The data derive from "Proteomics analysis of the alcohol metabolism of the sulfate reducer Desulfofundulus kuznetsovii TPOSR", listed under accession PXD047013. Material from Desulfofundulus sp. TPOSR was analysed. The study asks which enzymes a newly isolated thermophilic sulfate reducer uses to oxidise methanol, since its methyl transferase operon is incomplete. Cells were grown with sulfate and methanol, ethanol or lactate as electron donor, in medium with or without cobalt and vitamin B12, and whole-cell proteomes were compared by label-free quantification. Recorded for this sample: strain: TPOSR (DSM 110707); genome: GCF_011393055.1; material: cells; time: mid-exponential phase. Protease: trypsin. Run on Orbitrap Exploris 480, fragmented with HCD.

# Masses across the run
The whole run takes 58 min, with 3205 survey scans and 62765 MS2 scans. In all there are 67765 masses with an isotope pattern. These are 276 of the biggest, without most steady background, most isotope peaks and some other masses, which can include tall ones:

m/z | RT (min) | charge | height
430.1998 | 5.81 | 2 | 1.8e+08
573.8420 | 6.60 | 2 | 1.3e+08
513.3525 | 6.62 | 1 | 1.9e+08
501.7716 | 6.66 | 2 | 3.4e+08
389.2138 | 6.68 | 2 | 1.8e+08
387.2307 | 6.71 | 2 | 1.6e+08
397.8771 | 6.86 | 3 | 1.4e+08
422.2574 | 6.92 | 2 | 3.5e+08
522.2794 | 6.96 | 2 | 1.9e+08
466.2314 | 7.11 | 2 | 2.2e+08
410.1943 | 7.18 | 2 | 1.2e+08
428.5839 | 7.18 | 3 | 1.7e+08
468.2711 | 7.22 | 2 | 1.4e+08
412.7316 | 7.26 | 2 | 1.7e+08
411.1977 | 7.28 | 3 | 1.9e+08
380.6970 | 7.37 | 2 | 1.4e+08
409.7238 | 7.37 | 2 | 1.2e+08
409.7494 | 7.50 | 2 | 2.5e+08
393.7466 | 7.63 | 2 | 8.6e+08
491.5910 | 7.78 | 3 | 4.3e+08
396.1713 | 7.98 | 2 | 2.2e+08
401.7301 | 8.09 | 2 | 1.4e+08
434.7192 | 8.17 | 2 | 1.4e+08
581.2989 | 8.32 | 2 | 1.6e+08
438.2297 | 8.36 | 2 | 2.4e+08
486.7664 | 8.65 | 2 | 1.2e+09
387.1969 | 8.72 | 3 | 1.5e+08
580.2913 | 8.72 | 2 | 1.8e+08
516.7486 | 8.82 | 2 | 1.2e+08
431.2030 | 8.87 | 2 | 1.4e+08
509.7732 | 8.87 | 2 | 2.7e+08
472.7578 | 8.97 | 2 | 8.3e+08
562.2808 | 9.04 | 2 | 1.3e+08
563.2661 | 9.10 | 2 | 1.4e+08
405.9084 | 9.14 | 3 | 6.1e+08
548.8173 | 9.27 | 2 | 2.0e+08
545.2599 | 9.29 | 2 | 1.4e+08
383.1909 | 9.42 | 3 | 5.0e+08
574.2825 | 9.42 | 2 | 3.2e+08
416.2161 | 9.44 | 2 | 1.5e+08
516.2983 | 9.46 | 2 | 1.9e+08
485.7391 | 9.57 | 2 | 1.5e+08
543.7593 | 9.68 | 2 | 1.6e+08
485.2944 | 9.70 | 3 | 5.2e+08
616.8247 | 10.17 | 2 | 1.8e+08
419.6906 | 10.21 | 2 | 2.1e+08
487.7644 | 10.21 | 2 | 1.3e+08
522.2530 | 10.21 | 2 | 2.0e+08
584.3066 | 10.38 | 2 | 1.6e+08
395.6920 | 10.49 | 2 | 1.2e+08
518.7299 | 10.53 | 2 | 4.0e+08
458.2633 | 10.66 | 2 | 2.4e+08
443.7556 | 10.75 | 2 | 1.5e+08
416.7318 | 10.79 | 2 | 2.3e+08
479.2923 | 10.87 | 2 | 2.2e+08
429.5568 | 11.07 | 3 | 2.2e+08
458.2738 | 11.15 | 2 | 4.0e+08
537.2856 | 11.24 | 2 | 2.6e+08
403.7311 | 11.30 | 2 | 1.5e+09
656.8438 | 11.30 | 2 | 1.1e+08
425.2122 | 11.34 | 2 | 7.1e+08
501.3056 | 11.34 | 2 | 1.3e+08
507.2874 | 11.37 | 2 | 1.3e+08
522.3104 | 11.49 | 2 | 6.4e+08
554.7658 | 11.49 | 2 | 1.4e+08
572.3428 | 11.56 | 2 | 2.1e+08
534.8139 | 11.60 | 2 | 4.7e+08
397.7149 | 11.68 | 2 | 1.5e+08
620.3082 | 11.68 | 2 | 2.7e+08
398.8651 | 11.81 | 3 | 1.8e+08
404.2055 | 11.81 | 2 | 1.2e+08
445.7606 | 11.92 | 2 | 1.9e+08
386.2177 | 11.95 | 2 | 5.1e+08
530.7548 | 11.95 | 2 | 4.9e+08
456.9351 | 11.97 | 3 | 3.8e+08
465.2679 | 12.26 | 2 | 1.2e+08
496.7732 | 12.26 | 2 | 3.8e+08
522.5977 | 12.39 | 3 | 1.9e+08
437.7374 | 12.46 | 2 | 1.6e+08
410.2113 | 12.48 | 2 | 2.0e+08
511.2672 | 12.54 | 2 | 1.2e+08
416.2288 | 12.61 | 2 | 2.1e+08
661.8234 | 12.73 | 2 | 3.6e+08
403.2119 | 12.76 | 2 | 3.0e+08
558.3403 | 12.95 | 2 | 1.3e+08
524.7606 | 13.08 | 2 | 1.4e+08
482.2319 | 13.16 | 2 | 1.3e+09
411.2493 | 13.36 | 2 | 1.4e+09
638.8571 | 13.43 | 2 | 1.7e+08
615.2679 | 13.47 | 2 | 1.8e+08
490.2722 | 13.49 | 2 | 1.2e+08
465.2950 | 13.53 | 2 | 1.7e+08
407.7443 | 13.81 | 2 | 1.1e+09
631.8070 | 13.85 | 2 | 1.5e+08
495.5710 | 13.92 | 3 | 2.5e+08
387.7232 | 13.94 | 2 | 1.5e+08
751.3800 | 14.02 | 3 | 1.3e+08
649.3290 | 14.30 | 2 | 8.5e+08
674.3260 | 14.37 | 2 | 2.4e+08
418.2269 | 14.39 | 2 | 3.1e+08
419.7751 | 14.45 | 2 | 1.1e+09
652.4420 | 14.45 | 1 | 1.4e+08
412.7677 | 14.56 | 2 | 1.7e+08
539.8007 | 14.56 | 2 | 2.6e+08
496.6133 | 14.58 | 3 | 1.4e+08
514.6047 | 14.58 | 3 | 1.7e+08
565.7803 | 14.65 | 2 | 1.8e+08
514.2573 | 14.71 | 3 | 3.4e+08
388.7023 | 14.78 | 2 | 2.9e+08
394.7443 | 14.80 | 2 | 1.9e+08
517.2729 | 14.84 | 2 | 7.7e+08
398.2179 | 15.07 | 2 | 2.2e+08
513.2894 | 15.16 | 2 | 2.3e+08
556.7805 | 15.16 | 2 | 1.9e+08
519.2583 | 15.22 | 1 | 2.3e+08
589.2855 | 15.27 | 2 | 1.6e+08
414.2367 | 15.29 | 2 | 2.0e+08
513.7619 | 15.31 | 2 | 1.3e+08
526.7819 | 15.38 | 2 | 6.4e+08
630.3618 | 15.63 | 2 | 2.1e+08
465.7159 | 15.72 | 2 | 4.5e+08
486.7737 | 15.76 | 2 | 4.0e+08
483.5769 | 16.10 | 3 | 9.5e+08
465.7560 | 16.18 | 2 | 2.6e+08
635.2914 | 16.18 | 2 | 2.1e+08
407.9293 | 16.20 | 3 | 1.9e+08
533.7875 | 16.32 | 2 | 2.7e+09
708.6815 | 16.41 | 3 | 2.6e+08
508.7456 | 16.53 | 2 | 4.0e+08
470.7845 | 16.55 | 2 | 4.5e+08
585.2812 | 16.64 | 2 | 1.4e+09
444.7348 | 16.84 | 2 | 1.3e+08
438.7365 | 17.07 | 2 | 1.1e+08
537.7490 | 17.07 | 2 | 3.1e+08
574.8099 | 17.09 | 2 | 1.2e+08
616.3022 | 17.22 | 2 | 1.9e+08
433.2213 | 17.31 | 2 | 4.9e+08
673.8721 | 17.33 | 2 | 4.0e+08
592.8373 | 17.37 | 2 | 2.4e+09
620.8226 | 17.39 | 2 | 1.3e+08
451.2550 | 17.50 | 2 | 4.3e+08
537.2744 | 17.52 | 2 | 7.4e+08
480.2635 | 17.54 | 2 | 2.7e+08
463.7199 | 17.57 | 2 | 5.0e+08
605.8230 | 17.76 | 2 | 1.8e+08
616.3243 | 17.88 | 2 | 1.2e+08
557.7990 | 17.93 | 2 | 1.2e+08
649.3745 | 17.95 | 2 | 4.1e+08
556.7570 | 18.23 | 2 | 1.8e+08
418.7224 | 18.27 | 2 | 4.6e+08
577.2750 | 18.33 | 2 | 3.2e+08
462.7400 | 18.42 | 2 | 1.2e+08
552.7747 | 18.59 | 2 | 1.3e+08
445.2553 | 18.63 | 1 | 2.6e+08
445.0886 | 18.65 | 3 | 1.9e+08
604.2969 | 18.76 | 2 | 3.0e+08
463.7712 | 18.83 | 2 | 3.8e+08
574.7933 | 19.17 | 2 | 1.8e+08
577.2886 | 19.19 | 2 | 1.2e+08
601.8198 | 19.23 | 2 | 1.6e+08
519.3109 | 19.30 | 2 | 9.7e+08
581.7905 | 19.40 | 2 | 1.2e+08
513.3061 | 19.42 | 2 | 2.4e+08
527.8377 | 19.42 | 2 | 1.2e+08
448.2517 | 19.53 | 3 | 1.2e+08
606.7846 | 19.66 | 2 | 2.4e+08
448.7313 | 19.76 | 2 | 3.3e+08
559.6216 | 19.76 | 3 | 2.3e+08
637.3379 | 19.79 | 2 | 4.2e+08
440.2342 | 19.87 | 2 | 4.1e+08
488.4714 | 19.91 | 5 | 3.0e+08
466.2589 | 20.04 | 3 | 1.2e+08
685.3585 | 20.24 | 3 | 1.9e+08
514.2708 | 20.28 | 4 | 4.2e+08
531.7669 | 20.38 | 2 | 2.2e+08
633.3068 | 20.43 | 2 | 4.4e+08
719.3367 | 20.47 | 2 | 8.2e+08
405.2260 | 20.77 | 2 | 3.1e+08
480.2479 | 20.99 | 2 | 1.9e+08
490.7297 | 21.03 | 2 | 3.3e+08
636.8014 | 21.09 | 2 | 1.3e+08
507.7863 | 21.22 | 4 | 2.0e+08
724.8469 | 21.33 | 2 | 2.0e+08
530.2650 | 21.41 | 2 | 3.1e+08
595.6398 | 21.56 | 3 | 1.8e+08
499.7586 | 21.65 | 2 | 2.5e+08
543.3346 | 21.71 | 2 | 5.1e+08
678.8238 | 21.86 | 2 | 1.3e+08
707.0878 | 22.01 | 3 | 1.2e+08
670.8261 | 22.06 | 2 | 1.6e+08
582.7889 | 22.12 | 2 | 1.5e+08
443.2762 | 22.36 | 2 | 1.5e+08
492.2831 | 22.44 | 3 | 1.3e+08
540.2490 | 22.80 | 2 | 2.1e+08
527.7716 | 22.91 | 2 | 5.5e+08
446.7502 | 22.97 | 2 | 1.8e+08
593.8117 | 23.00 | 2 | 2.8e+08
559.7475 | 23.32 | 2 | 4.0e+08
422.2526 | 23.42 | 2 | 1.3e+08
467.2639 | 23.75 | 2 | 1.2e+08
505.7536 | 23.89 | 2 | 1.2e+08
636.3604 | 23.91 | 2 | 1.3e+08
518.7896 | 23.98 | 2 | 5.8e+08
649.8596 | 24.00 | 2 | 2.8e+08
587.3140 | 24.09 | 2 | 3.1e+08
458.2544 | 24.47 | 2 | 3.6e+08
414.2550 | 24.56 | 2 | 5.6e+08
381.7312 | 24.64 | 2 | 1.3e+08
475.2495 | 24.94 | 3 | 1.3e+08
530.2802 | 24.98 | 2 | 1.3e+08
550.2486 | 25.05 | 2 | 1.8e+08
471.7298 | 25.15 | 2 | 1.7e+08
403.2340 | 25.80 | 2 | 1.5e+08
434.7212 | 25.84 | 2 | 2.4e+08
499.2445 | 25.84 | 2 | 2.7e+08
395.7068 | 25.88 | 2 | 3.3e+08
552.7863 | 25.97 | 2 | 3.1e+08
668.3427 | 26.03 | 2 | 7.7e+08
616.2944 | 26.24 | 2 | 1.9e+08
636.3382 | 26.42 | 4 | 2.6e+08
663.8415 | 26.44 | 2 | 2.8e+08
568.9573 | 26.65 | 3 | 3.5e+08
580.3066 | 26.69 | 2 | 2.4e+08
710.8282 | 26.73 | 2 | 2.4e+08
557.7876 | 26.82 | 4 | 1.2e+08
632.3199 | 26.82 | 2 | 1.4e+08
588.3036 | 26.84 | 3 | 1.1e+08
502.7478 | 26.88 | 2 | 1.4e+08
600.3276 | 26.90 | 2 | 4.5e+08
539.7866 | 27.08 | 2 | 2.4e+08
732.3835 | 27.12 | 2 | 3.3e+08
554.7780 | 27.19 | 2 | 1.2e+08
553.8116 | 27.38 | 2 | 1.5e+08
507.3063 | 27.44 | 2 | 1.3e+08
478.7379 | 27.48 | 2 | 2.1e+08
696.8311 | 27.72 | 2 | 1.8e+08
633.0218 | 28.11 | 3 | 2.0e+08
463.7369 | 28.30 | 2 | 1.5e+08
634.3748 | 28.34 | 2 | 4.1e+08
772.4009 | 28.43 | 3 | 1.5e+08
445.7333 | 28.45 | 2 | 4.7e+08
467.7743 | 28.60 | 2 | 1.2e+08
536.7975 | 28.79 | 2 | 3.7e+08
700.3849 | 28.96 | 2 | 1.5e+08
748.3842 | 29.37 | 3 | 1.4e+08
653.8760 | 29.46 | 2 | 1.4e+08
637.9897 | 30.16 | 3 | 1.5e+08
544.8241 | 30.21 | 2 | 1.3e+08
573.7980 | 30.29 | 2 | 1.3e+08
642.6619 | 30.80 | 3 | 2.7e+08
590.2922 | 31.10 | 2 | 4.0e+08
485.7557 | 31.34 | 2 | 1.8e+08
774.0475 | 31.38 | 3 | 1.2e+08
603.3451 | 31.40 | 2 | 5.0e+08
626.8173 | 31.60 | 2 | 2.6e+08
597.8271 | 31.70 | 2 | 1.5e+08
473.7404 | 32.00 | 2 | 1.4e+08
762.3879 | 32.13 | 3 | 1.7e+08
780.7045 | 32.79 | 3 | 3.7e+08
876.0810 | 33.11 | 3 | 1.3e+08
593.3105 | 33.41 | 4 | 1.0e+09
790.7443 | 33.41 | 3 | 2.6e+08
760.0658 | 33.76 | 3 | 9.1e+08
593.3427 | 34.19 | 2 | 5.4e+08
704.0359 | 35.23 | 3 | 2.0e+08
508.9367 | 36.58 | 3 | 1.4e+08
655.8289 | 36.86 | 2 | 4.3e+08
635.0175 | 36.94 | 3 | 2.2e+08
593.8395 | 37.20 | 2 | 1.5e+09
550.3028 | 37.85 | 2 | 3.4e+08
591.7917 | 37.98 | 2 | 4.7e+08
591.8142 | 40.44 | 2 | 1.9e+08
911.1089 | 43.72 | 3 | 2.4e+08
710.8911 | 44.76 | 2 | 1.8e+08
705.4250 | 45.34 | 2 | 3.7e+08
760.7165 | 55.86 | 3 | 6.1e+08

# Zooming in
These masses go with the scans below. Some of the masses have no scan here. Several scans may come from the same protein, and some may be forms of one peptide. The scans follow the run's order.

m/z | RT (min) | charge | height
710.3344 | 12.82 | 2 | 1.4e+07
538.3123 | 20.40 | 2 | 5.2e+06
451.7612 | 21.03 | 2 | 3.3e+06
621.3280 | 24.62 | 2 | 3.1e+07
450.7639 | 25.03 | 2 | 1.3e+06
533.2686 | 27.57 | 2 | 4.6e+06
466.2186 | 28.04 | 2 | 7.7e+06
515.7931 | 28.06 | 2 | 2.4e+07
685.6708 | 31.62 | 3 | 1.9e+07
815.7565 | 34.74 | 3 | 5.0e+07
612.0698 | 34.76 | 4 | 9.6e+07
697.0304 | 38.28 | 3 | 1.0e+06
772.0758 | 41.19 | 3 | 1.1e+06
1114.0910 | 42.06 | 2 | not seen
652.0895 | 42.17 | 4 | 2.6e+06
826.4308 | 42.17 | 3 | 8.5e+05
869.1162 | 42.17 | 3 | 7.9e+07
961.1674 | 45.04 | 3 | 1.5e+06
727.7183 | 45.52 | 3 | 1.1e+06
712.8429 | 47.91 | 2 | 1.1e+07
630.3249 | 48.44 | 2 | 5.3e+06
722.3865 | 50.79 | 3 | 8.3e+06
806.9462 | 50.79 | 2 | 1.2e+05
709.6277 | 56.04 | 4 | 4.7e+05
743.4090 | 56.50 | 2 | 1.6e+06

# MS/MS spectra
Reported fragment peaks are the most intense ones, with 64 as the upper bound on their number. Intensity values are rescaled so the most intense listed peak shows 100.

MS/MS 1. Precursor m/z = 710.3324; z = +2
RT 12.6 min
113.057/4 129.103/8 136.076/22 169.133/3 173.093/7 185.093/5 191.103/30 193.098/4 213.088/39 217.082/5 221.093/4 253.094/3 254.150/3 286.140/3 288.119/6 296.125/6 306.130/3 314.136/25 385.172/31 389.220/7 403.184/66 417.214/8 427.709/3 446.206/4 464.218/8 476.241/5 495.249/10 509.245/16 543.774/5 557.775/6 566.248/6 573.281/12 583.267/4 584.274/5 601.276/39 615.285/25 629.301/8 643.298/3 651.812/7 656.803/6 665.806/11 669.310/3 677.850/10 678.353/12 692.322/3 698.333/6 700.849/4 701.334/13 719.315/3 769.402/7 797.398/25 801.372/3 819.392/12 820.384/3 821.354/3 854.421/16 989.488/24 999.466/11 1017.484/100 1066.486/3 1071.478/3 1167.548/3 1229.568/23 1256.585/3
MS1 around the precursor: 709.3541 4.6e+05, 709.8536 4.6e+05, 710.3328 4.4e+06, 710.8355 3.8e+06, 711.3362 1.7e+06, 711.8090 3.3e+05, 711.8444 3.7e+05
Putative peptide: YGKDHPVGYPDTA
Confidence: confident, 99%
Assignments:
191.103,y2
306.130,y3
403.184,y4
566.248,y5
819.392,y8
1071.478,y10
1256.585,y12
221.093,b2
464.218,b4
601.276,b5
698.333,b6
797.398,b7
854.421,b8
427.709,b8 2+
1017.484,b9
509.245,b9 2+
557.775,b10 2+
1229.568,b11
615.285,b11 2+
665.806,b12 2+
173.093,y2-H2O
288.119,y3-H2O
385.172,y4-H2O
446.206,b4-H2O
583.267,b5-H2O
999.466,b9-H2O
656.803,b12-H2O 2+
193.098,a2
573.281,a5
769.402,a7
989.488,a9
701.334,p-H2O 2+
185.093,internal-PD-CO
213.088,internal-PD
217.082,internal-DT
253.094,internal-DH
254.150,internal-PVG
296.125,internal-PDT-H2O
314.136,internal-PDT
417.214,internal-PVGY
136.076,immonium Y

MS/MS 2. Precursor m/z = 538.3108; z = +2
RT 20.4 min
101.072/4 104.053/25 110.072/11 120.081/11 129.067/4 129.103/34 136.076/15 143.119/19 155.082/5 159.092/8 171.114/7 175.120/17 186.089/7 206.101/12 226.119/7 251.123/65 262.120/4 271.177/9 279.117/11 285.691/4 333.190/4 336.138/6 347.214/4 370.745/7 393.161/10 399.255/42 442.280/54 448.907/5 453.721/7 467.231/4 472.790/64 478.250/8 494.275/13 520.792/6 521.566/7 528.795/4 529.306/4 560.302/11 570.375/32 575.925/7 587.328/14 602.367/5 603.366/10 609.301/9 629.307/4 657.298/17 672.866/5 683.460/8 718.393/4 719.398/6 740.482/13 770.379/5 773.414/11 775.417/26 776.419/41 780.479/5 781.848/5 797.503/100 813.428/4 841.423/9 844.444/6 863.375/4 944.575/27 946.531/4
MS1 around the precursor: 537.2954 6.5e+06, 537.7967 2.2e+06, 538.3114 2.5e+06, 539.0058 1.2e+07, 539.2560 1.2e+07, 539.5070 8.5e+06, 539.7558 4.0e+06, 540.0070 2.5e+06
Putative peptide: MFGGIKPGLR
Confidence: confident, 99%
Assignments:
175.120,y1
442.280,y4
570.375,y5
285.691,y5 2+
683.460,y6
740.482,y7
370.745,y7 2+
797.503,y8
399.255,y8 2+
944.575,y9
472.790,y9 2+
279.117,b2
336.138,b3
393.161,b4
271.177,y2-NH3
780.479,y8-NH3
251.123,a2
529.306,p-H2O 2+
143.119,internal-GI-CO
155.082,internal-PG
171.114,internal-GI
262.120,internal-FGG
104.053,immonium M
120.081,immonium F

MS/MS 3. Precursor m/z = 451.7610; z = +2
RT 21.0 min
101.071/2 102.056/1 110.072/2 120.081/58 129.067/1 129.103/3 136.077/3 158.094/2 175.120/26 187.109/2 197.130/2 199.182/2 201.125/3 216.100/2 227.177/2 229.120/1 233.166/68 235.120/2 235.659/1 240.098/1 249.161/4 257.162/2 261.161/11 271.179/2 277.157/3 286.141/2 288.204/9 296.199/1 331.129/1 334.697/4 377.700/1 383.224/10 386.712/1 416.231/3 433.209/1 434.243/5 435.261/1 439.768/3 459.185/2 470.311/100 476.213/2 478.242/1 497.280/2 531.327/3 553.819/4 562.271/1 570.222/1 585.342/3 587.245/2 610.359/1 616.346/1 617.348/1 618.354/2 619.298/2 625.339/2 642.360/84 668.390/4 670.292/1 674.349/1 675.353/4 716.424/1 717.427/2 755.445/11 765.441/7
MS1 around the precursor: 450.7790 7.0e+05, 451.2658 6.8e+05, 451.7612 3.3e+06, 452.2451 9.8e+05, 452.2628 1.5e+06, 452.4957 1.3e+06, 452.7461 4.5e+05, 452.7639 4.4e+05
Putative peptide: FIGDPVVR
Confidence: confident, 99%
Assignments:
175.120,y1
470.311,y4
235.659,y4 2+
585.342,y5
642.360,y6
755.445,y7
261.161,b2
433.209,b4
158.094,y1-NH3
257.162,y2-NH3
625.339,y6-NH3
233.166,a2
197.130,internal-PV
286.141,internal-IGD
296.199,internal-PVV
120.081,immonium F

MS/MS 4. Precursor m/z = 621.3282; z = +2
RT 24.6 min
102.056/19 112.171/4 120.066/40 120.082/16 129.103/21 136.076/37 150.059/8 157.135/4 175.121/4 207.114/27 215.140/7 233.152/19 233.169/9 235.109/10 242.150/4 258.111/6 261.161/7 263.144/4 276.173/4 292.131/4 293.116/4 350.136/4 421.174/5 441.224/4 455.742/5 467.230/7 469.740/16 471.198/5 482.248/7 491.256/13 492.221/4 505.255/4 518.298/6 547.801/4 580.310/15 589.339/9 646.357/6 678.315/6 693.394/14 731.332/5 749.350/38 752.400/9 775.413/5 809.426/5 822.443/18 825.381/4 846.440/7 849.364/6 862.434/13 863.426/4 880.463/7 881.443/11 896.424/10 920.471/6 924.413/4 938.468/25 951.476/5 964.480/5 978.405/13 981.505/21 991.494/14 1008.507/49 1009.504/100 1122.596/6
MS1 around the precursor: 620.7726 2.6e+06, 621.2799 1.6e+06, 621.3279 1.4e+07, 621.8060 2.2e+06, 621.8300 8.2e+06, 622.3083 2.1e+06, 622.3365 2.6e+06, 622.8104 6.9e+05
Putative peptide: LFKEAYEGAIT
Confidence: confident, 99%
Assignments:
120.066,y1
233.152,y2
981.505,y9
491.256,y9 2+
261.161,b2
518.298,b4
589.339,b5
752.400,b6
881.443,b7
441.224,b7 2+
938.468,b8
469.740,b8 2+
1009.504,b9
505.255,b9 2+
1122.596,b10
102.056,y1-H2O
215.140,y2-H2O
964.480,y9-NH3
482.248,y9-H2O 2+
863.426,b7-H2O
920.471,b8-H2O
991.494,b9-H2O
233.169,a2
207.114,internal-AY-CO
235.109,internal-AY
242.150,internal-GAI
258.111,internal-EGA
276.173,internal-FK
293.116,internal-YE
350.136,internal-YEG
421.174,internal-AYEG
120.082,immonium F
136.076,immonium Y

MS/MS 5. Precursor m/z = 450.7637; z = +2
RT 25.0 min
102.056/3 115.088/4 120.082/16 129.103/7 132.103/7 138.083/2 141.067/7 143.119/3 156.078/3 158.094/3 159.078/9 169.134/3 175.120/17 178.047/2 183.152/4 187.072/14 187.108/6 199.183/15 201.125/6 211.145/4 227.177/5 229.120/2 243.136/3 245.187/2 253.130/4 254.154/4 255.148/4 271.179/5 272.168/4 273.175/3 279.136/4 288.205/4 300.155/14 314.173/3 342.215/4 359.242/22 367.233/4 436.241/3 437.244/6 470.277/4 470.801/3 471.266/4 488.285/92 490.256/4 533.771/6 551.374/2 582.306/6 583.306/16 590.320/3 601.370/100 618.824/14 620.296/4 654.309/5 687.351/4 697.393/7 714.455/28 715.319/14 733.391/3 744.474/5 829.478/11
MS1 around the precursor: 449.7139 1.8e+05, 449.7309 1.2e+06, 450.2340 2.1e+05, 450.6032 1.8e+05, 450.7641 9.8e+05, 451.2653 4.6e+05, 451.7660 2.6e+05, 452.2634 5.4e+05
Putative peptide: ADIIEAIR
Confidence: confident, 99%
Assignments:
175.120,y1
288.205,y2
359.242,y3
488.285,y4
601.370,y5
714.455,y6
829.478,y7
187.072,b2
300.155,b3
158.094,y1-NH3
271.179,y2-NH3
342.215,y3-NH3
470.277,y4-H2O
159.078,a2
199.183,internal-II-CO
201.125,internal-DI-CO
227.177,internal-II
229.120,internal-DI
243.136,internal-IE
314.173,internal-IEA
102.056,immonium E

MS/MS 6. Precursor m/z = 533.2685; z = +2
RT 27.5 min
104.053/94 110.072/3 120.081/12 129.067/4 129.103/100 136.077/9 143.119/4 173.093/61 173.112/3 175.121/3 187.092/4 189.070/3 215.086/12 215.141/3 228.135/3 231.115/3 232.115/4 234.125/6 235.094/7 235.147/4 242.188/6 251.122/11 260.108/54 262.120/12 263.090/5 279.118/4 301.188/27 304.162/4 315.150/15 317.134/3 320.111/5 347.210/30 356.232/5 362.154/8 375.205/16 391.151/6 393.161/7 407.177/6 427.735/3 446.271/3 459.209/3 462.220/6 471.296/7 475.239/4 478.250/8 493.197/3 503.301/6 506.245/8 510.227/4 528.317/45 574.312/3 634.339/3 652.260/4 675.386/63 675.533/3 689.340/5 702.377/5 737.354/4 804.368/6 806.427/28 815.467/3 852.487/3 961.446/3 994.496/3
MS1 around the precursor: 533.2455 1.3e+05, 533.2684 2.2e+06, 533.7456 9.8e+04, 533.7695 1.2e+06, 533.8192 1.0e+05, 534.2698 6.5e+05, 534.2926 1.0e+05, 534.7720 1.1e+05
Putative peptide: AGMMFGGIKPG
Confidence: confident, 99%
Assignments:
173.093,y2
301.188,y3
471.296,y5
528.317,y6
675.386,y7
806.427,y8
994.496,y10
129.067,b2
260.108,b3
391.151,b4
652.260,b7
232.115,a3
189.070,internal-GM
228.135,internal-GGI
235.094,internal-MM-CO
242.188,internal-IK
251.122,internal-MF-CO
262.120,internal-FGG
263.090,internal-MM
279.118,internal-MF
320.111,internal-GMM
356.232,internal-GGIK
375.205,internal-FGGI
393.161,internal-MFGG
104.053,immonium M
120.081,immonium F

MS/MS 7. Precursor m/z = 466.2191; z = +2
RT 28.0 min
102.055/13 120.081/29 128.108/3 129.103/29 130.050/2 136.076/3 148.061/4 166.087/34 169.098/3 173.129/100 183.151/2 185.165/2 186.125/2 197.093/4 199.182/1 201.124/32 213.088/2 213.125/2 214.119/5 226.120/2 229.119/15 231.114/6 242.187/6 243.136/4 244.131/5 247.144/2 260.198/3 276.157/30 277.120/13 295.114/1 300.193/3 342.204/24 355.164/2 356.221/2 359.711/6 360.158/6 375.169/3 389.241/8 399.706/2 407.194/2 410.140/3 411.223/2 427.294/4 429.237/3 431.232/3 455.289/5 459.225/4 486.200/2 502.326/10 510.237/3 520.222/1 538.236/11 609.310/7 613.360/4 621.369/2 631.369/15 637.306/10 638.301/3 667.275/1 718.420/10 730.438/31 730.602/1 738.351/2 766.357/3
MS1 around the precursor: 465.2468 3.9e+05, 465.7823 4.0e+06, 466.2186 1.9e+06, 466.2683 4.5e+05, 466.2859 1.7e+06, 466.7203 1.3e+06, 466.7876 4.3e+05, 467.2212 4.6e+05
Putative peptide: KDMYVEF
Confidence: confident, 98%
Assignments:
166.087,y1
244.131,b2
375.169,b3
538.236,b4
637.306,b5
277.120,y2-H2O
226.120,b2-H2O
520.222,b4-H2O
609.310,a5
410.140,internal-DMY
102.055,immonium E
120.081,immonium F
136.076,immonium Y

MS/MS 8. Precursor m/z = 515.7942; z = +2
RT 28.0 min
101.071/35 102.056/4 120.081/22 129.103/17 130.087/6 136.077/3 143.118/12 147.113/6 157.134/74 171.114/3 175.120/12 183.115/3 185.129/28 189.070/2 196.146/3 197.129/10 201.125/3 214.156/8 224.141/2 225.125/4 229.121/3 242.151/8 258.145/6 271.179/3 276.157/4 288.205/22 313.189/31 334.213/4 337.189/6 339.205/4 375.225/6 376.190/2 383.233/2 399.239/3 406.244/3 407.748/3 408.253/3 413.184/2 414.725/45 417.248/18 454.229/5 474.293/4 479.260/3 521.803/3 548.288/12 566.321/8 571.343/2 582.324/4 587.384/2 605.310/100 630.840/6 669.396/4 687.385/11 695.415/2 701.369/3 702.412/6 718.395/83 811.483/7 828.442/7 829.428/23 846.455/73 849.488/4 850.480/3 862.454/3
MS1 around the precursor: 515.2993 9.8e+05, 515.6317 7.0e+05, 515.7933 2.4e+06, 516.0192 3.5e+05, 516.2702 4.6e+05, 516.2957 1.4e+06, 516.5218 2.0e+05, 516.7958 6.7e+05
Putative peptide: AIQLGMELR
Confidence: confident, 99%
Assignments:
175.120,y1
288.205,y2
417.248,y3
548.288,y4
605.310,y5
718.395,y6
846.455,y7
185.129,b2
313.189,b3
271.179,y2-NH3
399.239,y3-H2O
701.369,y6-NH3
828.442,y7-H2O
829.428,y7-NH3
414.725,y7-H2O 2+
157.134,a2
143.118,internal-LG-CO
171.114,internal-LG
189.070,internal-GM
214.156,internal-IQ-CO
242.151,internal-IQ
101.071,immonium Q
102.056,immonium E

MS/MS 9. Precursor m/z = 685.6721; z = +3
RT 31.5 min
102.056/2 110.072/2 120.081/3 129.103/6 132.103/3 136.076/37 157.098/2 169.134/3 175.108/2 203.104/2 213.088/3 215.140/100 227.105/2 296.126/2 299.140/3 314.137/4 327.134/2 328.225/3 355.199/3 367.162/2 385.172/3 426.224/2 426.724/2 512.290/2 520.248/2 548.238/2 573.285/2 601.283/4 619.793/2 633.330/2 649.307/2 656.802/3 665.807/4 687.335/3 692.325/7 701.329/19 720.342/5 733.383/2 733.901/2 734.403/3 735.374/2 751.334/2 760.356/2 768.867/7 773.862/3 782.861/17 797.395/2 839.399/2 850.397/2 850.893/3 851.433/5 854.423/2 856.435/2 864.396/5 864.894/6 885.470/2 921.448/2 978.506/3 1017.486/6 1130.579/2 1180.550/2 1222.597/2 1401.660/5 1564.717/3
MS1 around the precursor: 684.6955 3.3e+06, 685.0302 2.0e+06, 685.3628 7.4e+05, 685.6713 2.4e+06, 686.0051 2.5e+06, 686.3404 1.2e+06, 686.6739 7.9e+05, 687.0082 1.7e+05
Against scan 1, the neutral mass is about 635.34 Da heavier. Shared peaks include scan 1's b5, b7, b8, b9 and b12 2+.
Putative peptide: YGKDHPVGYPDTAYYLPV
Confidence: confident, 99%
Assignments:
215.140,y2
328.225,y3
601.283,b5
797.395,b7
854.423,b8
1017.486,b9
665.807,b12 2+
1401.660,b13
701.329,b13 2+
1564.717,b14
782.861,b14 2+
864.396,b15 2+
656.802,b12-H2O 2+
692.325,b13-H2O 2+
773.862,b14-H2O 2+
573.285,a5
129.103,internal-VG-CO
157.098,internal-VG
213.088,internal-PD
296.126,internal-PDT-H2O
299.140,internal-YY-CO
314.137,internal-PDT
327.134,internal-YY
385.172,internal-PDTA
548.238,internal-PDTAY
110.072,immonium H
136.076,immonium Y
864.894,b15 2+ iso1

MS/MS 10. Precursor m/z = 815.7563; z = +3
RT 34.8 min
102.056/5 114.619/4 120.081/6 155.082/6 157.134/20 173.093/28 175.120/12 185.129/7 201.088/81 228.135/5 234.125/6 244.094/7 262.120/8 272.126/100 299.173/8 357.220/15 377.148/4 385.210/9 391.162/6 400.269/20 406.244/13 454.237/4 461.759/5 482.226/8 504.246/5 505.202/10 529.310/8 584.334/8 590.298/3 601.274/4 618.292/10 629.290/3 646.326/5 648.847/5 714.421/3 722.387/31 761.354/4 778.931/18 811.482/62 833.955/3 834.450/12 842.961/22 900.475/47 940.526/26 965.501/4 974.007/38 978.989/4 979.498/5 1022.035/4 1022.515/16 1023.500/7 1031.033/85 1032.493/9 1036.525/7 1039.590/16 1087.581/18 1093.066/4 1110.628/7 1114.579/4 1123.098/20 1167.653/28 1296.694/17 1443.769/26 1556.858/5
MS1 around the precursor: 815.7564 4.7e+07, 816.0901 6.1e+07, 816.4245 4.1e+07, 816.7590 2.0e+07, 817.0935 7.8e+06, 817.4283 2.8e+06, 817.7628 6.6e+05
Putative peptide: AEAINFDQIFEGAVEPGKEPKR
Confidence: confident, 99%
Assignments:
175.120,y1
400.269,y3
529.310,y4
714.421,y6
811.482,y7
406.244,y7 2+
940.526,y8
1039.590,y9
1110.628,y10
1167.653,y11
584.334,y11 2+
1296.694,y12
648.847,y12 2+
1443.769,y13
722.387,y13 2+
1556.858,y14
778.931,y14 2+
842.961,y15 2+
900.475,y16 2+
974.007,y17 2+
1031.033,y18 2+
1087.581,y19 2+
1123.098,y20 2+
201.088,b2
272.126,b3
385.210,b4
646.326,b6
761.354,b7
1023.500,b19 2+
461.759,y8-H2O 2+
833.955,y15-H2O 2+
834.450,y15-NH3 2+
965.501,y17-NH3 2+
1022.035,y18-H2O 2+
1022.515,y18-NH3 2+
1114.579,y20-NH3 2+
482.226,b5-NH3
629.290,b6-NH3
173.093,a2
155.082,internal-PG
157.134,internal-AI-CO
185.129,internal-AI
228.135,internal-IN
234.125,internal-NF-CO
244.094,internal-DQ
262.120,internal-NF
299.173,internal-AIN
377.148,internal-NFD
391.162,internal-FDQ
504.246,internal-FDQI
102.056,immonium E
120.081,immonium F

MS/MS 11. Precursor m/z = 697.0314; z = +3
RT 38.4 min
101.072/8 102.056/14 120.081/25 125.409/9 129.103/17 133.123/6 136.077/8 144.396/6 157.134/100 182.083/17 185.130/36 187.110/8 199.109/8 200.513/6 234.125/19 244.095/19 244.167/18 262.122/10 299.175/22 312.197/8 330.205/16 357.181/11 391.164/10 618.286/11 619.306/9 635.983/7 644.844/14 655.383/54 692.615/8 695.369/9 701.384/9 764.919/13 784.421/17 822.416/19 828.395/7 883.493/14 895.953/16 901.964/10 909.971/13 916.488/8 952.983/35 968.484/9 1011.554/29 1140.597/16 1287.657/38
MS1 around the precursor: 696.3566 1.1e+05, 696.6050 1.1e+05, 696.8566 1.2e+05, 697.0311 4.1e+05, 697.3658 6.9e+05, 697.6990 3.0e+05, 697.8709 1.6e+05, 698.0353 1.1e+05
Putative peptide: AINFDQIFEGAVEPGKEPK
Confidence: confident, 99%
Assignments:
244.167,y2
187.110,y3 2+
655.383,y6
784.421,y7
883.493,y8
1011.554,y10
1140.597,y11
1287.657,y12
764.919,y14 2+
822.416,y15 2+
895.953,y16 2+
952.983,y17 2+
185.130,b2
299.175,b3
129.103,y1-H2O
157.134,a2
234.125,internal-NF-CO
244.095,internal-DQ
262.122,internal-NF
357.181,internal-DQI
391.164,internal-FDQ
101.072,immonium Q
102.056,immonium E
120.081,immonium F

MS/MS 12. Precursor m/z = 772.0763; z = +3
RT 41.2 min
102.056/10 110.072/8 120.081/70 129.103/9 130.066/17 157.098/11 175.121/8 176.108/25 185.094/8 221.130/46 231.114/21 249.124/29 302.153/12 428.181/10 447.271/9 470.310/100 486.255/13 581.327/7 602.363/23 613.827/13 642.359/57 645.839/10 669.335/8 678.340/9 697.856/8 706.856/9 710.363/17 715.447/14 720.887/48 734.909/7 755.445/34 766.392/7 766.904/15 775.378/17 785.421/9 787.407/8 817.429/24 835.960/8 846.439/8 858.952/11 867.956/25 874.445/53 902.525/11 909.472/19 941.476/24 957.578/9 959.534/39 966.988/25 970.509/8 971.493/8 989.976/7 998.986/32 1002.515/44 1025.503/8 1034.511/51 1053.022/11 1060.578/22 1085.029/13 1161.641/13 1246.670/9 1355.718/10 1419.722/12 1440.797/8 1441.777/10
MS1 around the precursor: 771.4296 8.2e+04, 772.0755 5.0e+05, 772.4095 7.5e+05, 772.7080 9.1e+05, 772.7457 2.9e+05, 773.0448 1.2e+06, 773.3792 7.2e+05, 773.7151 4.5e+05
Relative to scan 3, this peptide measures about 1411.70 Da heavier. The peaks in common include that scan's y1, y4, y6 and y7.
Putative peptide: SPENPLHVPPWTGFIGDPVVR
Confidence: confident, 99%
Assignments:
175.121,y1
470.310,y4
642.359,y6
755.445,y7
902.525,y8
959.534,y9
1060.578,y10
1246.670,y11
1440.797,y13
720.887,y13 2+
185.094,b2
428.181,b4
775.378,b7
874.445,b8
971.493,b9
486.255,b9 2+
678.340,b12 2+
706.856,b13 2+
669.335,b12-H2O 2+
697.856,b13-H2O 2+
157.098,a2
766.392,p-NH3 3+
447.271,internal-PLHV
102.056,immonium E
110.072,immonium H
120.081,immonium F

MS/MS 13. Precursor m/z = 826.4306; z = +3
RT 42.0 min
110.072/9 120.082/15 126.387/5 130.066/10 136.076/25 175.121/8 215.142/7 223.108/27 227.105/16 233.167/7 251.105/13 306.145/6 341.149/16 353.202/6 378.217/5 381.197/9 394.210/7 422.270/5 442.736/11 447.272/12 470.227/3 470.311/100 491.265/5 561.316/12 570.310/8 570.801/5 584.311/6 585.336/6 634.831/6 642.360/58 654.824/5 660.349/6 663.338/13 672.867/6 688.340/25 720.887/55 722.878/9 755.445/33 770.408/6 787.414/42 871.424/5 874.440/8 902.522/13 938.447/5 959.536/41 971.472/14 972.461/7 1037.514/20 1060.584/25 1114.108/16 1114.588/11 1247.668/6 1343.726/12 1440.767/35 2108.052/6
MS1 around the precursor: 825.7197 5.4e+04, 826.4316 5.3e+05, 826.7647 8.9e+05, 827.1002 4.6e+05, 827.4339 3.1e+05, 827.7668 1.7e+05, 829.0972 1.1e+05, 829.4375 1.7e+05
Against scan 12, the neutral mass is about 163.06 Da heavier. The peaks in common include scan 12's y4, y6, y7, y8, y9, y10, y13 and y13 2+. Shifted by that mass: that scan's b7 to 938.447 (b8 here), b8 to 1037.514 (b9 here).
Putative peptide: YSPENPLHVPPWTGFIGDPVVR
Confidence: confident, 99%
Assignments:
175.121,y1
470.311,y4
585.336,y5
642.360,y6
755.445,y7
378.217,y7 2+
902.522,y8
959.536,y9
1060.584,y10
1343.726,y12
1440.767,y13
720.887,y13 2+
770.408,y14 2+
1114.108,y20 2+
251.105,b2
938.447,b8
1037.514,b9
223.108,a2
227.105,internal-PE
306.145,internal-TGF
341.149,internal-PEN
381.197,internal-PPW
447.272,internal-PLHV
688.340,internal-PENPLH
110.072,immonium H
120.082,immonium F
136.076,immonium Y

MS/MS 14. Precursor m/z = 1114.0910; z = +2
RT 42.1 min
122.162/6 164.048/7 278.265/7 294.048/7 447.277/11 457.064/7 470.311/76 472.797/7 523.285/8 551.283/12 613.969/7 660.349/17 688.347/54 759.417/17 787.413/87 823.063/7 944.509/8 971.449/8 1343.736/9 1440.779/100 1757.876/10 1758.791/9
Against scan 12, this peptide measures about 87.04 Da lighter. Shared peaks include that scan's y4 and y13. Moved by the same mass: that scan's b7 to 688.347 (b6 here), b8 to 787.413 (b7 here).
Putative peptide: PENPLHVPPWTGFIGDPVVR
Confidence: probable, 90%
Assignments:
470.311,y4
1343.736,y12
1440.779,y13
551.283,b5
688.347,b6
787.413,b7
1757.876,b16
660.349,a6
759.417,a7
447.277,internal-PLHV

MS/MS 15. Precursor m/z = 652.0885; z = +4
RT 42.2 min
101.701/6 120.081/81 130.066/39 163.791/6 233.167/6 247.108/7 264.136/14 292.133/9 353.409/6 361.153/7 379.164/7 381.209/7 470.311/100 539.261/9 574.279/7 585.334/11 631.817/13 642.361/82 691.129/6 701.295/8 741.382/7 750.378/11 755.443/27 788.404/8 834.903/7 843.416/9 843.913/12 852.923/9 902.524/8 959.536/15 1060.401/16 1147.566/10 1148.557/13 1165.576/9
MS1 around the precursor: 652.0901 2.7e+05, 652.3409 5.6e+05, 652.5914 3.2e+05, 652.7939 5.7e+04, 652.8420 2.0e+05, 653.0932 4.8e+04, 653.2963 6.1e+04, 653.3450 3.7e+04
Compared with scan 13, this peptide measures about 128.05 Da heavier. The two peak together, so the shorter may have broken off the longer in the ion source. The peaks in common include that scan's y4, y5, y6, y7, y8 and y9. Moved by the same mass: that scan's b2 to 379.164 (b3 here), b9 to 1165.576 (b10 here).
Putative peptide: QYSPENPLHVPPWTGFIGDPVVR
Confidence: probable, 90%
Assignments:
470.311,y4
585.334,y5
642.361,y6
755.443,y7
902.524,y8
959.536,y9
292.133,b2
379.164,b3
1165.576,b10
631.817,b11 2+
361.153,b3-H2O
701.295,b6-H2O
1147.566,b10-H2O
1148.557,b10-NH3
574.279,b10-H2O 2+
843.416,b15-H2O 2+
843.913,b15-NH3 2+
264.136,a2
539.261,internal-PPWTG
120.081,immonium F

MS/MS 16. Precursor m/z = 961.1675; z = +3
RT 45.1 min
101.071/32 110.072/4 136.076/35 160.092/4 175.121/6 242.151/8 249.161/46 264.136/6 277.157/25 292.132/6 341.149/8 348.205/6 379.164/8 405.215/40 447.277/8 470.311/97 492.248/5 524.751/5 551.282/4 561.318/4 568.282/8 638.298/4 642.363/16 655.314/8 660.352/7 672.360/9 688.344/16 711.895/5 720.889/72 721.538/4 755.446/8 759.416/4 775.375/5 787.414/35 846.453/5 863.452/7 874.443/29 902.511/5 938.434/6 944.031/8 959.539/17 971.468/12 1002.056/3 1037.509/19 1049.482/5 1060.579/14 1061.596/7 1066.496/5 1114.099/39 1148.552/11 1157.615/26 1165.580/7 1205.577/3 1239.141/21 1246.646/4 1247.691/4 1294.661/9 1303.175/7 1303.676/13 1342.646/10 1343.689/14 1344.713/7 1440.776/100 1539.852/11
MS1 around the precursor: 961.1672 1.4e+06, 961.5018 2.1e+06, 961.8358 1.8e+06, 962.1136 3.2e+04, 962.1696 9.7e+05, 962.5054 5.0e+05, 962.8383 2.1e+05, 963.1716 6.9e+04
Against scan 15, this peptide measures about 276.16 Da heavier. The peaks in common include that scan's y4, y6, y7, y8 and y9. Moved by the same mass: scan 15's b2 to 568.282 (b4 here), b3 to 655.314 (b5 here).
Putative peptide: YLQYSPENPLHVPPWTGFIGDPVVR
Confidence: confident, 99%
Assignments:
175.121,y1
470.311,y4
642.363,y6
755.446,y7
902.511,y8
959.539,y9
1060.579,y10
1246.646,y11
672.360,y12 2+
1440.776,y13
720.889,y13 2+
1539.852,y14
944.031,y17 2+
1114.099,y20 2+
1157.615,y21 2+
1239.141,y22 2+
1303.175,y23 2+
277.157,b2
405.215,b3
568.282,b4
655.314,b5
1205.577,b10
1342.646,b11
711.895,y13-H2O 2+
1294.661,y23-NH3 2+
638.298,b5-NH3
249.161,a2
242.151,internal-LQ
264.136,internal-QY-CO
292.132,internal-QY
341.149,internal-PEN
348.205,internal-PLH
379.164,internal-QYS
447.277,internal-PLHV
492.248,internal-LQYS
688.344,internal-PENPLH
101.071,immonium Q
110.072,immonium H
136.076,immonium Y
1303.676,y23 2+ iso1

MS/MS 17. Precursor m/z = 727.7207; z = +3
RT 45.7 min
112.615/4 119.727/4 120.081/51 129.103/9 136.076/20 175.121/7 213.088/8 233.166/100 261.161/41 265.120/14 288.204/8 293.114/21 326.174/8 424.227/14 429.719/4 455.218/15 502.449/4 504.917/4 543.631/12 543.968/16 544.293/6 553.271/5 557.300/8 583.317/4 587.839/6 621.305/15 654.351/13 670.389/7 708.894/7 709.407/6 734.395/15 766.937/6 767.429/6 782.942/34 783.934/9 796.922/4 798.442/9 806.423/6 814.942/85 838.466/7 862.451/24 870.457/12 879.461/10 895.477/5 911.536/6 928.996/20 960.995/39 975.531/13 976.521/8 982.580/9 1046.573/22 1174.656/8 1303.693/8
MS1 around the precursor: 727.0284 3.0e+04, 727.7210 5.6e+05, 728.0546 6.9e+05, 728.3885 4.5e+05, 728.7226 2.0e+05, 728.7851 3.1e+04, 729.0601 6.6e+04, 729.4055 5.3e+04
Putative peptide: FIYEPDLEKAIQLGM(+15.99)ELR
Confidence: confident, 99%
Assignments:
175.121,y1
288.204,y2
621.305,y5
734.395,y6
862.451,y7
975.531,y8
1046.573,y9
1174.656,y10
587.839,y10 2+
1303.693,y11
708.894,y12 2+
814.942,y14 2+
879.461,y15 2+
960.995,y16 2+
261.161,b2
424.227,b3
553.271,b4
670.389,y6-CH4SO
911.536,y8-CH4SO
782.942,y14-CH4SO 2+
806.423,y14-NH3 2+
870.457,y15-H2O 2+
928.996,y16-CH4SO 2+
233.166,a2
213.088,internal-PD
265.120,internal-YE-CO
293.114,internal-YE
326.174,internal-PDL
455.218,internal-EPDL
654.351,internal-PDLEKA
120.081,immonium F
136.076,immonium Y

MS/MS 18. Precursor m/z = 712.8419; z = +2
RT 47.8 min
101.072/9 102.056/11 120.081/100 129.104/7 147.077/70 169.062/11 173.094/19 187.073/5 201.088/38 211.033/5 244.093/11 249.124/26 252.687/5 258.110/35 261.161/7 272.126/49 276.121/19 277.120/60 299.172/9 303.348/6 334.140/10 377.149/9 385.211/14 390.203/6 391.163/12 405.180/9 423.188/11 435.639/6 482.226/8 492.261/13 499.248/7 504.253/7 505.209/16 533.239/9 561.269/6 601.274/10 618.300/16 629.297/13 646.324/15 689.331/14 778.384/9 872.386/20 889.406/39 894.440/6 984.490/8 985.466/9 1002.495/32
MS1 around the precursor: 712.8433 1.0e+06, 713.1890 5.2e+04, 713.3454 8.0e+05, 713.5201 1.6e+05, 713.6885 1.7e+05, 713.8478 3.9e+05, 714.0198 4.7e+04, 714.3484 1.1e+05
Compared with scan 10, this peptide measures about 1020.58 Da lighter. The peaks in common include that scan's b2, b3, b4 and b6. Moved by the same mass: scan 10's y11 to 147.077 (y2 here), y12 to 276.121 (y3 here), y13 to 423.188 (y4 here).
Putative peptide: AEAINFDQIFEGA
Confidence: confident, 99%
Assignments:
147.077,y2
276.121,y3
423.188,y4
201.088,b2
272.126,b3
385.211,b4
646.324,b6
889.406,b8
1002.495,b9
258.110,y3-H2O
405.180,y4-H2O
482.226,b5-NH3
629.297,b6-NH3
872.386,b8-NH3
984.490,b9-H2O
985.466,b9-NH3
173.094,a2
169.062,internal-EG-H2O
187.073,internal-EG
244.093,internal-DQ
249.124,internal-FE-CO
261.161,internal-IF
277.120,internal-FE
299.172,internal-AIN
334.140,internal-FEG
377.149,internal-NFD
390.203,internal-IFE
391.163,internal-FDQ
505.209,internal-NFDQ
101.072,immonium Q
102.056,immonium E
120.081,immonium F

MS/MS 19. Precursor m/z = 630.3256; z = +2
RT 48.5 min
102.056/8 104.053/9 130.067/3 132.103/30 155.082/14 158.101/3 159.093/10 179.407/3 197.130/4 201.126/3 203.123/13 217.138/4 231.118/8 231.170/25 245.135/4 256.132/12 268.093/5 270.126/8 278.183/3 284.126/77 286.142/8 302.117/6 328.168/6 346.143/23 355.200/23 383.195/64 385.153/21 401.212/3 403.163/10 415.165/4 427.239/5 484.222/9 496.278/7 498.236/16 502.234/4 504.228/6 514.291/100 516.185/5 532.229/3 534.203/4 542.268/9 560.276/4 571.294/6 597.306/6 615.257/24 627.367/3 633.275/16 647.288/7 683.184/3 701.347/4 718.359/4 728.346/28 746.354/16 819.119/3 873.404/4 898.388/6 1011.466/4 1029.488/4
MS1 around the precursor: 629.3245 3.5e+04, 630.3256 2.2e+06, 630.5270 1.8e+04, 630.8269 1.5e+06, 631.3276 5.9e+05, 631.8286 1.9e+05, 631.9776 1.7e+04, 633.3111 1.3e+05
Putative peptide: MVDWTIPGEVL
Confidence: confident, 99%
Assignments:
132.103,y1
231.170,y2
514.291,y5
627.367,y6
231.118,b2
346.143,b3
532.229,b4
633.275,b5
746.354,b6
1029.488,b9
496.278,y5-H2O
615.257,b5-H2O
728.346,b6-H2O
1011.466,b9-H2O
203.123,a2
504.228,a4
155.082,internal-PG
284.126,internal-PGE
286.142,internal-GEV
302.117,internal-DW
383.195,internal-PGEV
385.153,internal-DWT-H2O
403.163,internal-DWT
502.234,internal-VDWT
102.056,immonium E
104.053,immonium M
159.093,immonium W

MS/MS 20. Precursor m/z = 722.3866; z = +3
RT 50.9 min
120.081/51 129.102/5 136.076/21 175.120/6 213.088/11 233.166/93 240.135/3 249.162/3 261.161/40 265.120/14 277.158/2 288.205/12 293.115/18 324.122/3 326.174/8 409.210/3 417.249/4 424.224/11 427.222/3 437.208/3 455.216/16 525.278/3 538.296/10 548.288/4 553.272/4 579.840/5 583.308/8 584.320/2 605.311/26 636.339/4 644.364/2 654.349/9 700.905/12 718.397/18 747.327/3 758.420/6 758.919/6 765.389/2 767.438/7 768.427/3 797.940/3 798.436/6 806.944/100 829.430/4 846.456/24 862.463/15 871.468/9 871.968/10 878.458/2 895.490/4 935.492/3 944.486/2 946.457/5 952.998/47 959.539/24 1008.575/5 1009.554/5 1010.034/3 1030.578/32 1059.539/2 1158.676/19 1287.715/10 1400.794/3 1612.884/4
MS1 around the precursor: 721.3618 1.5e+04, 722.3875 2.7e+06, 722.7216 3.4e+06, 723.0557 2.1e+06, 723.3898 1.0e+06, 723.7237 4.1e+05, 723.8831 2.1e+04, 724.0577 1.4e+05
Against scan 17, this peptide measures about 16.00 Da lighter. The peaks in common include that scan's b2, b3, b4, y1 and y2. Shifted by that mass: scan 17's y5 to 605.311, y6 to 718.397, y7 to 846.456, y8 to 959.539, y9 to 1030.578.
Putative peptide: FIYEPDLEKAIQLGMELR
Confidence: confident, 99%
Assignments:
175.120,y1
288.205,y2
417.249,y3
548.288,y4
605.311,y5
718.397,y6
846.456,y7
959.539,y8
1030.578,y9
1158.676,y10
579.840,y10 2+
1287.715,y11
644.364,y11 2+
1400.794,y12
700.905,y12 2+
758.420,y13 2+
1612.884,y14
806.944,y14 2+
871.468,y15 2+
952.998,y16 2+
261.161,b2
424.224,b3
553.272,b4
829.430,y7-NH3
797.940,y14-H2O 2+
798.436,y14-NH3 2+
862.463,y15-H2O 2+
944.486,y16-NH3 2+
233.166,a2
525.278,a4
213.088,internal-PD
249.162,internal-IY-CO
265.120,internal-YE-CO
277.158,internal-IY
293.115,internal-YE
326.174,internal-PDL
455.216,internal-EPDL
654.349,internal-PDLEKA
120.081,immonium F
136.076,immonium Y
758.919,y13 2+ iso1
871.968,y15 2+ iso1

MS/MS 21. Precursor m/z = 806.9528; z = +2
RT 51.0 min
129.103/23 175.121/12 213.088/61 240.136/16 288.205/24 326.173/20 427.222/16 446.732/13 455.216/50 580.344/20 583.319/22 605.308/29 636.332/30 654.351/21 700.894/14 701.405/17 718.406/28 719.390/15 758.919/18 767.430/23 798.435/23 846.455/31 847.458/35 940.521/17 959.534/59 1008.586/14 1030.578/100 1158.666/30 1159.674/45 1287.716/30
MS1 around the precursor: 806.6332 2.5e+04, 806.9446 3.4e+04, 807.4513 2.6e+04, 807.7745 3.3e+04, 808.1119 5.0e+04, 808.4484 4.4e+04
Against scan 20, the neutral mass is about 552.25 Da lighter. The two peak together, so the shorter may have broken off the longer in the ion source. Recurring here: that scan's y5, y6, y7, y8, y9, y10, y11 and y12 2+.
Putative peptide: PDLEKAIQLGMELR
Confidence: probable, 90%
Assignments:
175.121,y1
288.205,y2
605.308,y5
718.406,y6
846.455,y7
959.534,y8
1030.578,y9
1158.666,y10
1287.716,y11
700.894,y12 2+
213.088,b2
326.173,b3
455.216,b4
583.319,b5
654.351,b6
767.430,b7
1008.586,b9
636.332,b6-H2O
427.222,a4
798.435,p-NH3 2+

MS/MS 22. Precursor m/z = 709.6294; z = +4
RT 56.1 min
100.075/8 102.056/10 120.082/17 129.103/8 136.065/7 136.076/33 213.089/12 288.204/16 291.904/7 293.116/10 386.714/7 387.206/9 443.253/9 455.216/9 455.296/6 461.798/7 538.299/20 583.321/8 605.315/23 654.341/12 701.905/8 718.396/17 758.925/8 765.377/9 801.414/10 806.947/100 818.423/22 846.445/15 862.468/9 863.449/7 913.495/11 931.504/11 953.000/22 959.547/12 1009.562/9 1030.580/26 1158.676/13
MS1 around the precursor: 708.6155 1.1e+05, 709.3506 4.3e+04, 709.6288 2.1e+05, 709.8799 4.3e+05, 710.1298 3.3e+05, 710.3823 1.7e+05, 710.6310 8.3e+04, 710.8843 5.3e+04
Relative to scan 20, the neutral mass is about 670.35 Da heavier. The peaks in common include that scan's y5, y6, y7, y8, y9, y10, y14 2+ and y16 2+. Moved by the same mass: scan 20's b2 to 931.504 (b7 here).
Putative peptide: QIKDWFIYEPDLEKAIQLGMELR
Confidence: probable, 90%
Assignments:
288.204,y2
605.315,y5
718.396,y6
846.445,y7
959.547,y8
1030.580,y9
1158.676,y10
806.947,y14 2+
538.299,y14 3+
953.000,y16 2+
818.423,b6
931.504,b7
862.468,y15-H2O 2+
913.495,b7-H2O
213.089,internal-PD
293.116,internal-YE
455.216,internal-EPDL
102.056,immonium E
120.082,immonium F
136.076,immonium Y

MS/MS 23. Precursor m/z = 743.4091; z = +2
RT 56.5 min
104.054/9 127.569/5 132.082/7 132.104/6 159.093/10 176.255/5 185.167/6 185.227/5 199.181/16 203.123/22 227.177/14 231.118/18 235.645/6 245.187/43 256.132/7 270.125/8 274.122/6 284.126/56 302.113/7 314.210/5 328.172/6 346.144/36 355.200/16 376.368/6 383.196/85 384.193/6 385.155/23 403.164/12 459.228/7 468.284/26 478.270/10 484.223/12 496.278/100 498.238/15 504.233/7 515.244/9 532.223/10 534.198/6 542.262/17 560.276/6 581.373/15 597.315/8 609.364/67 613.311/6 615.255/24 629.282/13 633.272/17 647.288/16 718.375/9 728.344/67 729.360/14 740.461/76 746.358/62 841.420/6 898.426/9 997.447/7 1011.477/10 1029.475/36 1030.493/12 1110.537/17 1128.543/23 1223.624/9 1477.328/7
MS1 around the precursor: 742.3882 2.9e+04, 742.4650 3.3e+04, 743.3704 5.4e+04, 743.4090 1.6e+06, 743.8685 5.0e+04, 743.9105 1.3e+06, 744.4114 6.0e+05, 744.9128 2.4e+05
Against scan 19, this peptide measures about 226.17 Da heavier. Recurring here: that scan's b2, b3, b4, b5, b6, b9 and y1. Moved by the same mass: that scan's y5 to 740.461 (y7 here).
Putative peptide: MVDWTIPGEVLIL
Confidence: confident, 99%
Assignments:
132.104,y1
245.187,y2
740.461,y7
231.118,b2
346.144,b3
532.223,b4
633.272,b5
746.358,b6
1029.475,b9
1128.543,b10
227.177,y2-H2O
615.255,b5-H2O
728.344,b6-H2O
1011.477,b9-H2O
1110.537,b10-H2O
1223.624,b11-H2O
203.123,a2
504.233,a4
274.122,internal-DW-CO
284.126,internal-PGE
302.113,internal-DW
383.196,internal-PGEV
385.155,internal-DWT-H2O
403.164,internal-DWT
496.278,internal-PGEVL
609.364,internal-PGEVLI
104.054,immonium M
159.093,immonium W

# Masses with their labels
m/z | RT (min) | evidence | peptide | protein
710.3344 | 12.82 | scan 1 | YGKDHPVGYPDTA | CO-methylating acetyl-CoA synthase (A0A1M6DN89)
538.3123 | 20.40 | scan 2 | MFGGIKPGLR | CO-methylating acetyl-CoA synthase (A0A1M6DN89)
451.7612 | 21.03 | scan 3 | FIGDPVVR | CO-methylating acetyl-CoA synthase (A0A1M6DN89)
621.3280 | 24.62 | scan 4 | LFKEAYEGAIT | CO-methylating acetyl-CoA synthase (A0A1M6DN89)
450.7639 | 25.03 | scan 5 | ADIIEAIR | CO-methylating acetyl-CoA synthase (A0A1M6DN89)
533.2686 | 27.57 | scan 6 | AGMMFGGIKPG | CO-methylating acetyl-CoA synthase (A0A1M6DN89)
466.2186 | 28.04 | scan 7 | KDMYVEF | CO-methylating acetyl-CoA synthase (A0A1M6DN89)
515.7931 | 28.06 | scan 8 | AIQLGMELR | CO-methylating acetyl-CoA synthase (A0A1M6DN89)
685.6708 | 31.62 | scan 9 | YGKDHPVGYPDTAYYLPV | CO-methylating acetyl-CoA synthase (A0A1M6DN89)
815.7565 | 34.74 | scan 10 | AEAINFDQIFEGAVEPGKEPKR | CO-methylating acetyl-CoA synthase (A0A1M6DN89)
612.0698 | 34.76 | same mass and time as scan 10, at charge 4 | AEAINFDQIFEGAVEPGKEPKR | CO-methylating acetyl-CoA synthase (A0A1M6DN89)
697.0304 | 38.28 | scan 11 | AINFDQIFEGAVEPGKEPK | CO-methylating acetyl-CoA synthase (A0A1M6DN89)
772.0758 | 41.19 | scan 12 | SPENPLHVPPWTGFIGDPVVR | CO-methylating acetyl-CoA synthase (A0A1M6DN89)
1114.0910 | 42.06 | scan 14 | PENPLHVPPWTGFIGDPVVR | CO-methylating acetyl-CoA synthase (A0A1M6DN89)
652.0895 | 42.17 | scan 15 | QYSPENPLHVPPWTGFIGDPVVR | CO-methylating acetyl-CoA synthase (A0A1M6DN89)
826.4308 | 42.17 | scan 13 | YSPENPLHVPPWTGFIGDPVVR | CO-methylating acetyl-CoA synthase (A0A1M6DN89)
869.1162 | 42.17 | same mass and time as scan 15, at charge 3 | QYSPENPLHVPPWTGFIGDPVVR | CO-methylating acetyl-CoA synthase (A0A1M6DN89)
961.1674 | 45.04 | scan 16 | YLQYSPENPLHVPPWTGFIGDPVVR | CO-methylating acetyl-CoA synthase (A0A1M6DN89)
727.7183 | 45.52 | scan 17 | FIYEPDLEKAIQLGM(+15.99)ELR | CO-methylating acetyl-CoA synthase (A0A1M6DN89)
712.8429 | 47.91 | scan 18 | AEAINFDQIFEGA | CO-methylating acetyl-CoA synthase (A0A1M6DN89)
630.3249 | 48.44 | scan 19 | MVDWTIPGEVL | CO-methylating acetyl-CoA synthase (A0A1M6DN89)
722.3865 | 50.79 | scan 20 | FIYEPDLEKAIQLGMELR | CO-methylating acetyl-CoA synthase (A0A1M6DN89)
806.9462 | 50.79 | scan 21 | PDLEKAIQLGMELR | CO-methylating acetyl-CoA synthase (A0A1M6DN89)
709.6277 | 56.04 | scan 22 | QIKDWFIYEPDLEKAIQLGMELR | CO-methylating acetyl-CoA synthase (A0A1M6DN89)
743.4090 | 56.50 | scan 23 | MVDWTIPGEVLIL | CO-methylating acetyl-CoA synthase (A0A1M6DN89)

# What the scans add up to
- Scans 1, 2, 3, 4, 5, 6, 7, 8, 9, 10, 11, 12, 13, 14, 15, 16, 17, 18, 19, 20, 21, 22 and 23: 22 peptides of CO-methylating acetyl-CoA synthase (SAMN02745219_00980, A0A1M6DN89, Desulfofundulus thermosubterraneus). These scans cover residues 2-34, 50-67, 113-145, 151-163, 228-240, 290-312 and 339-345 of its 732 residues.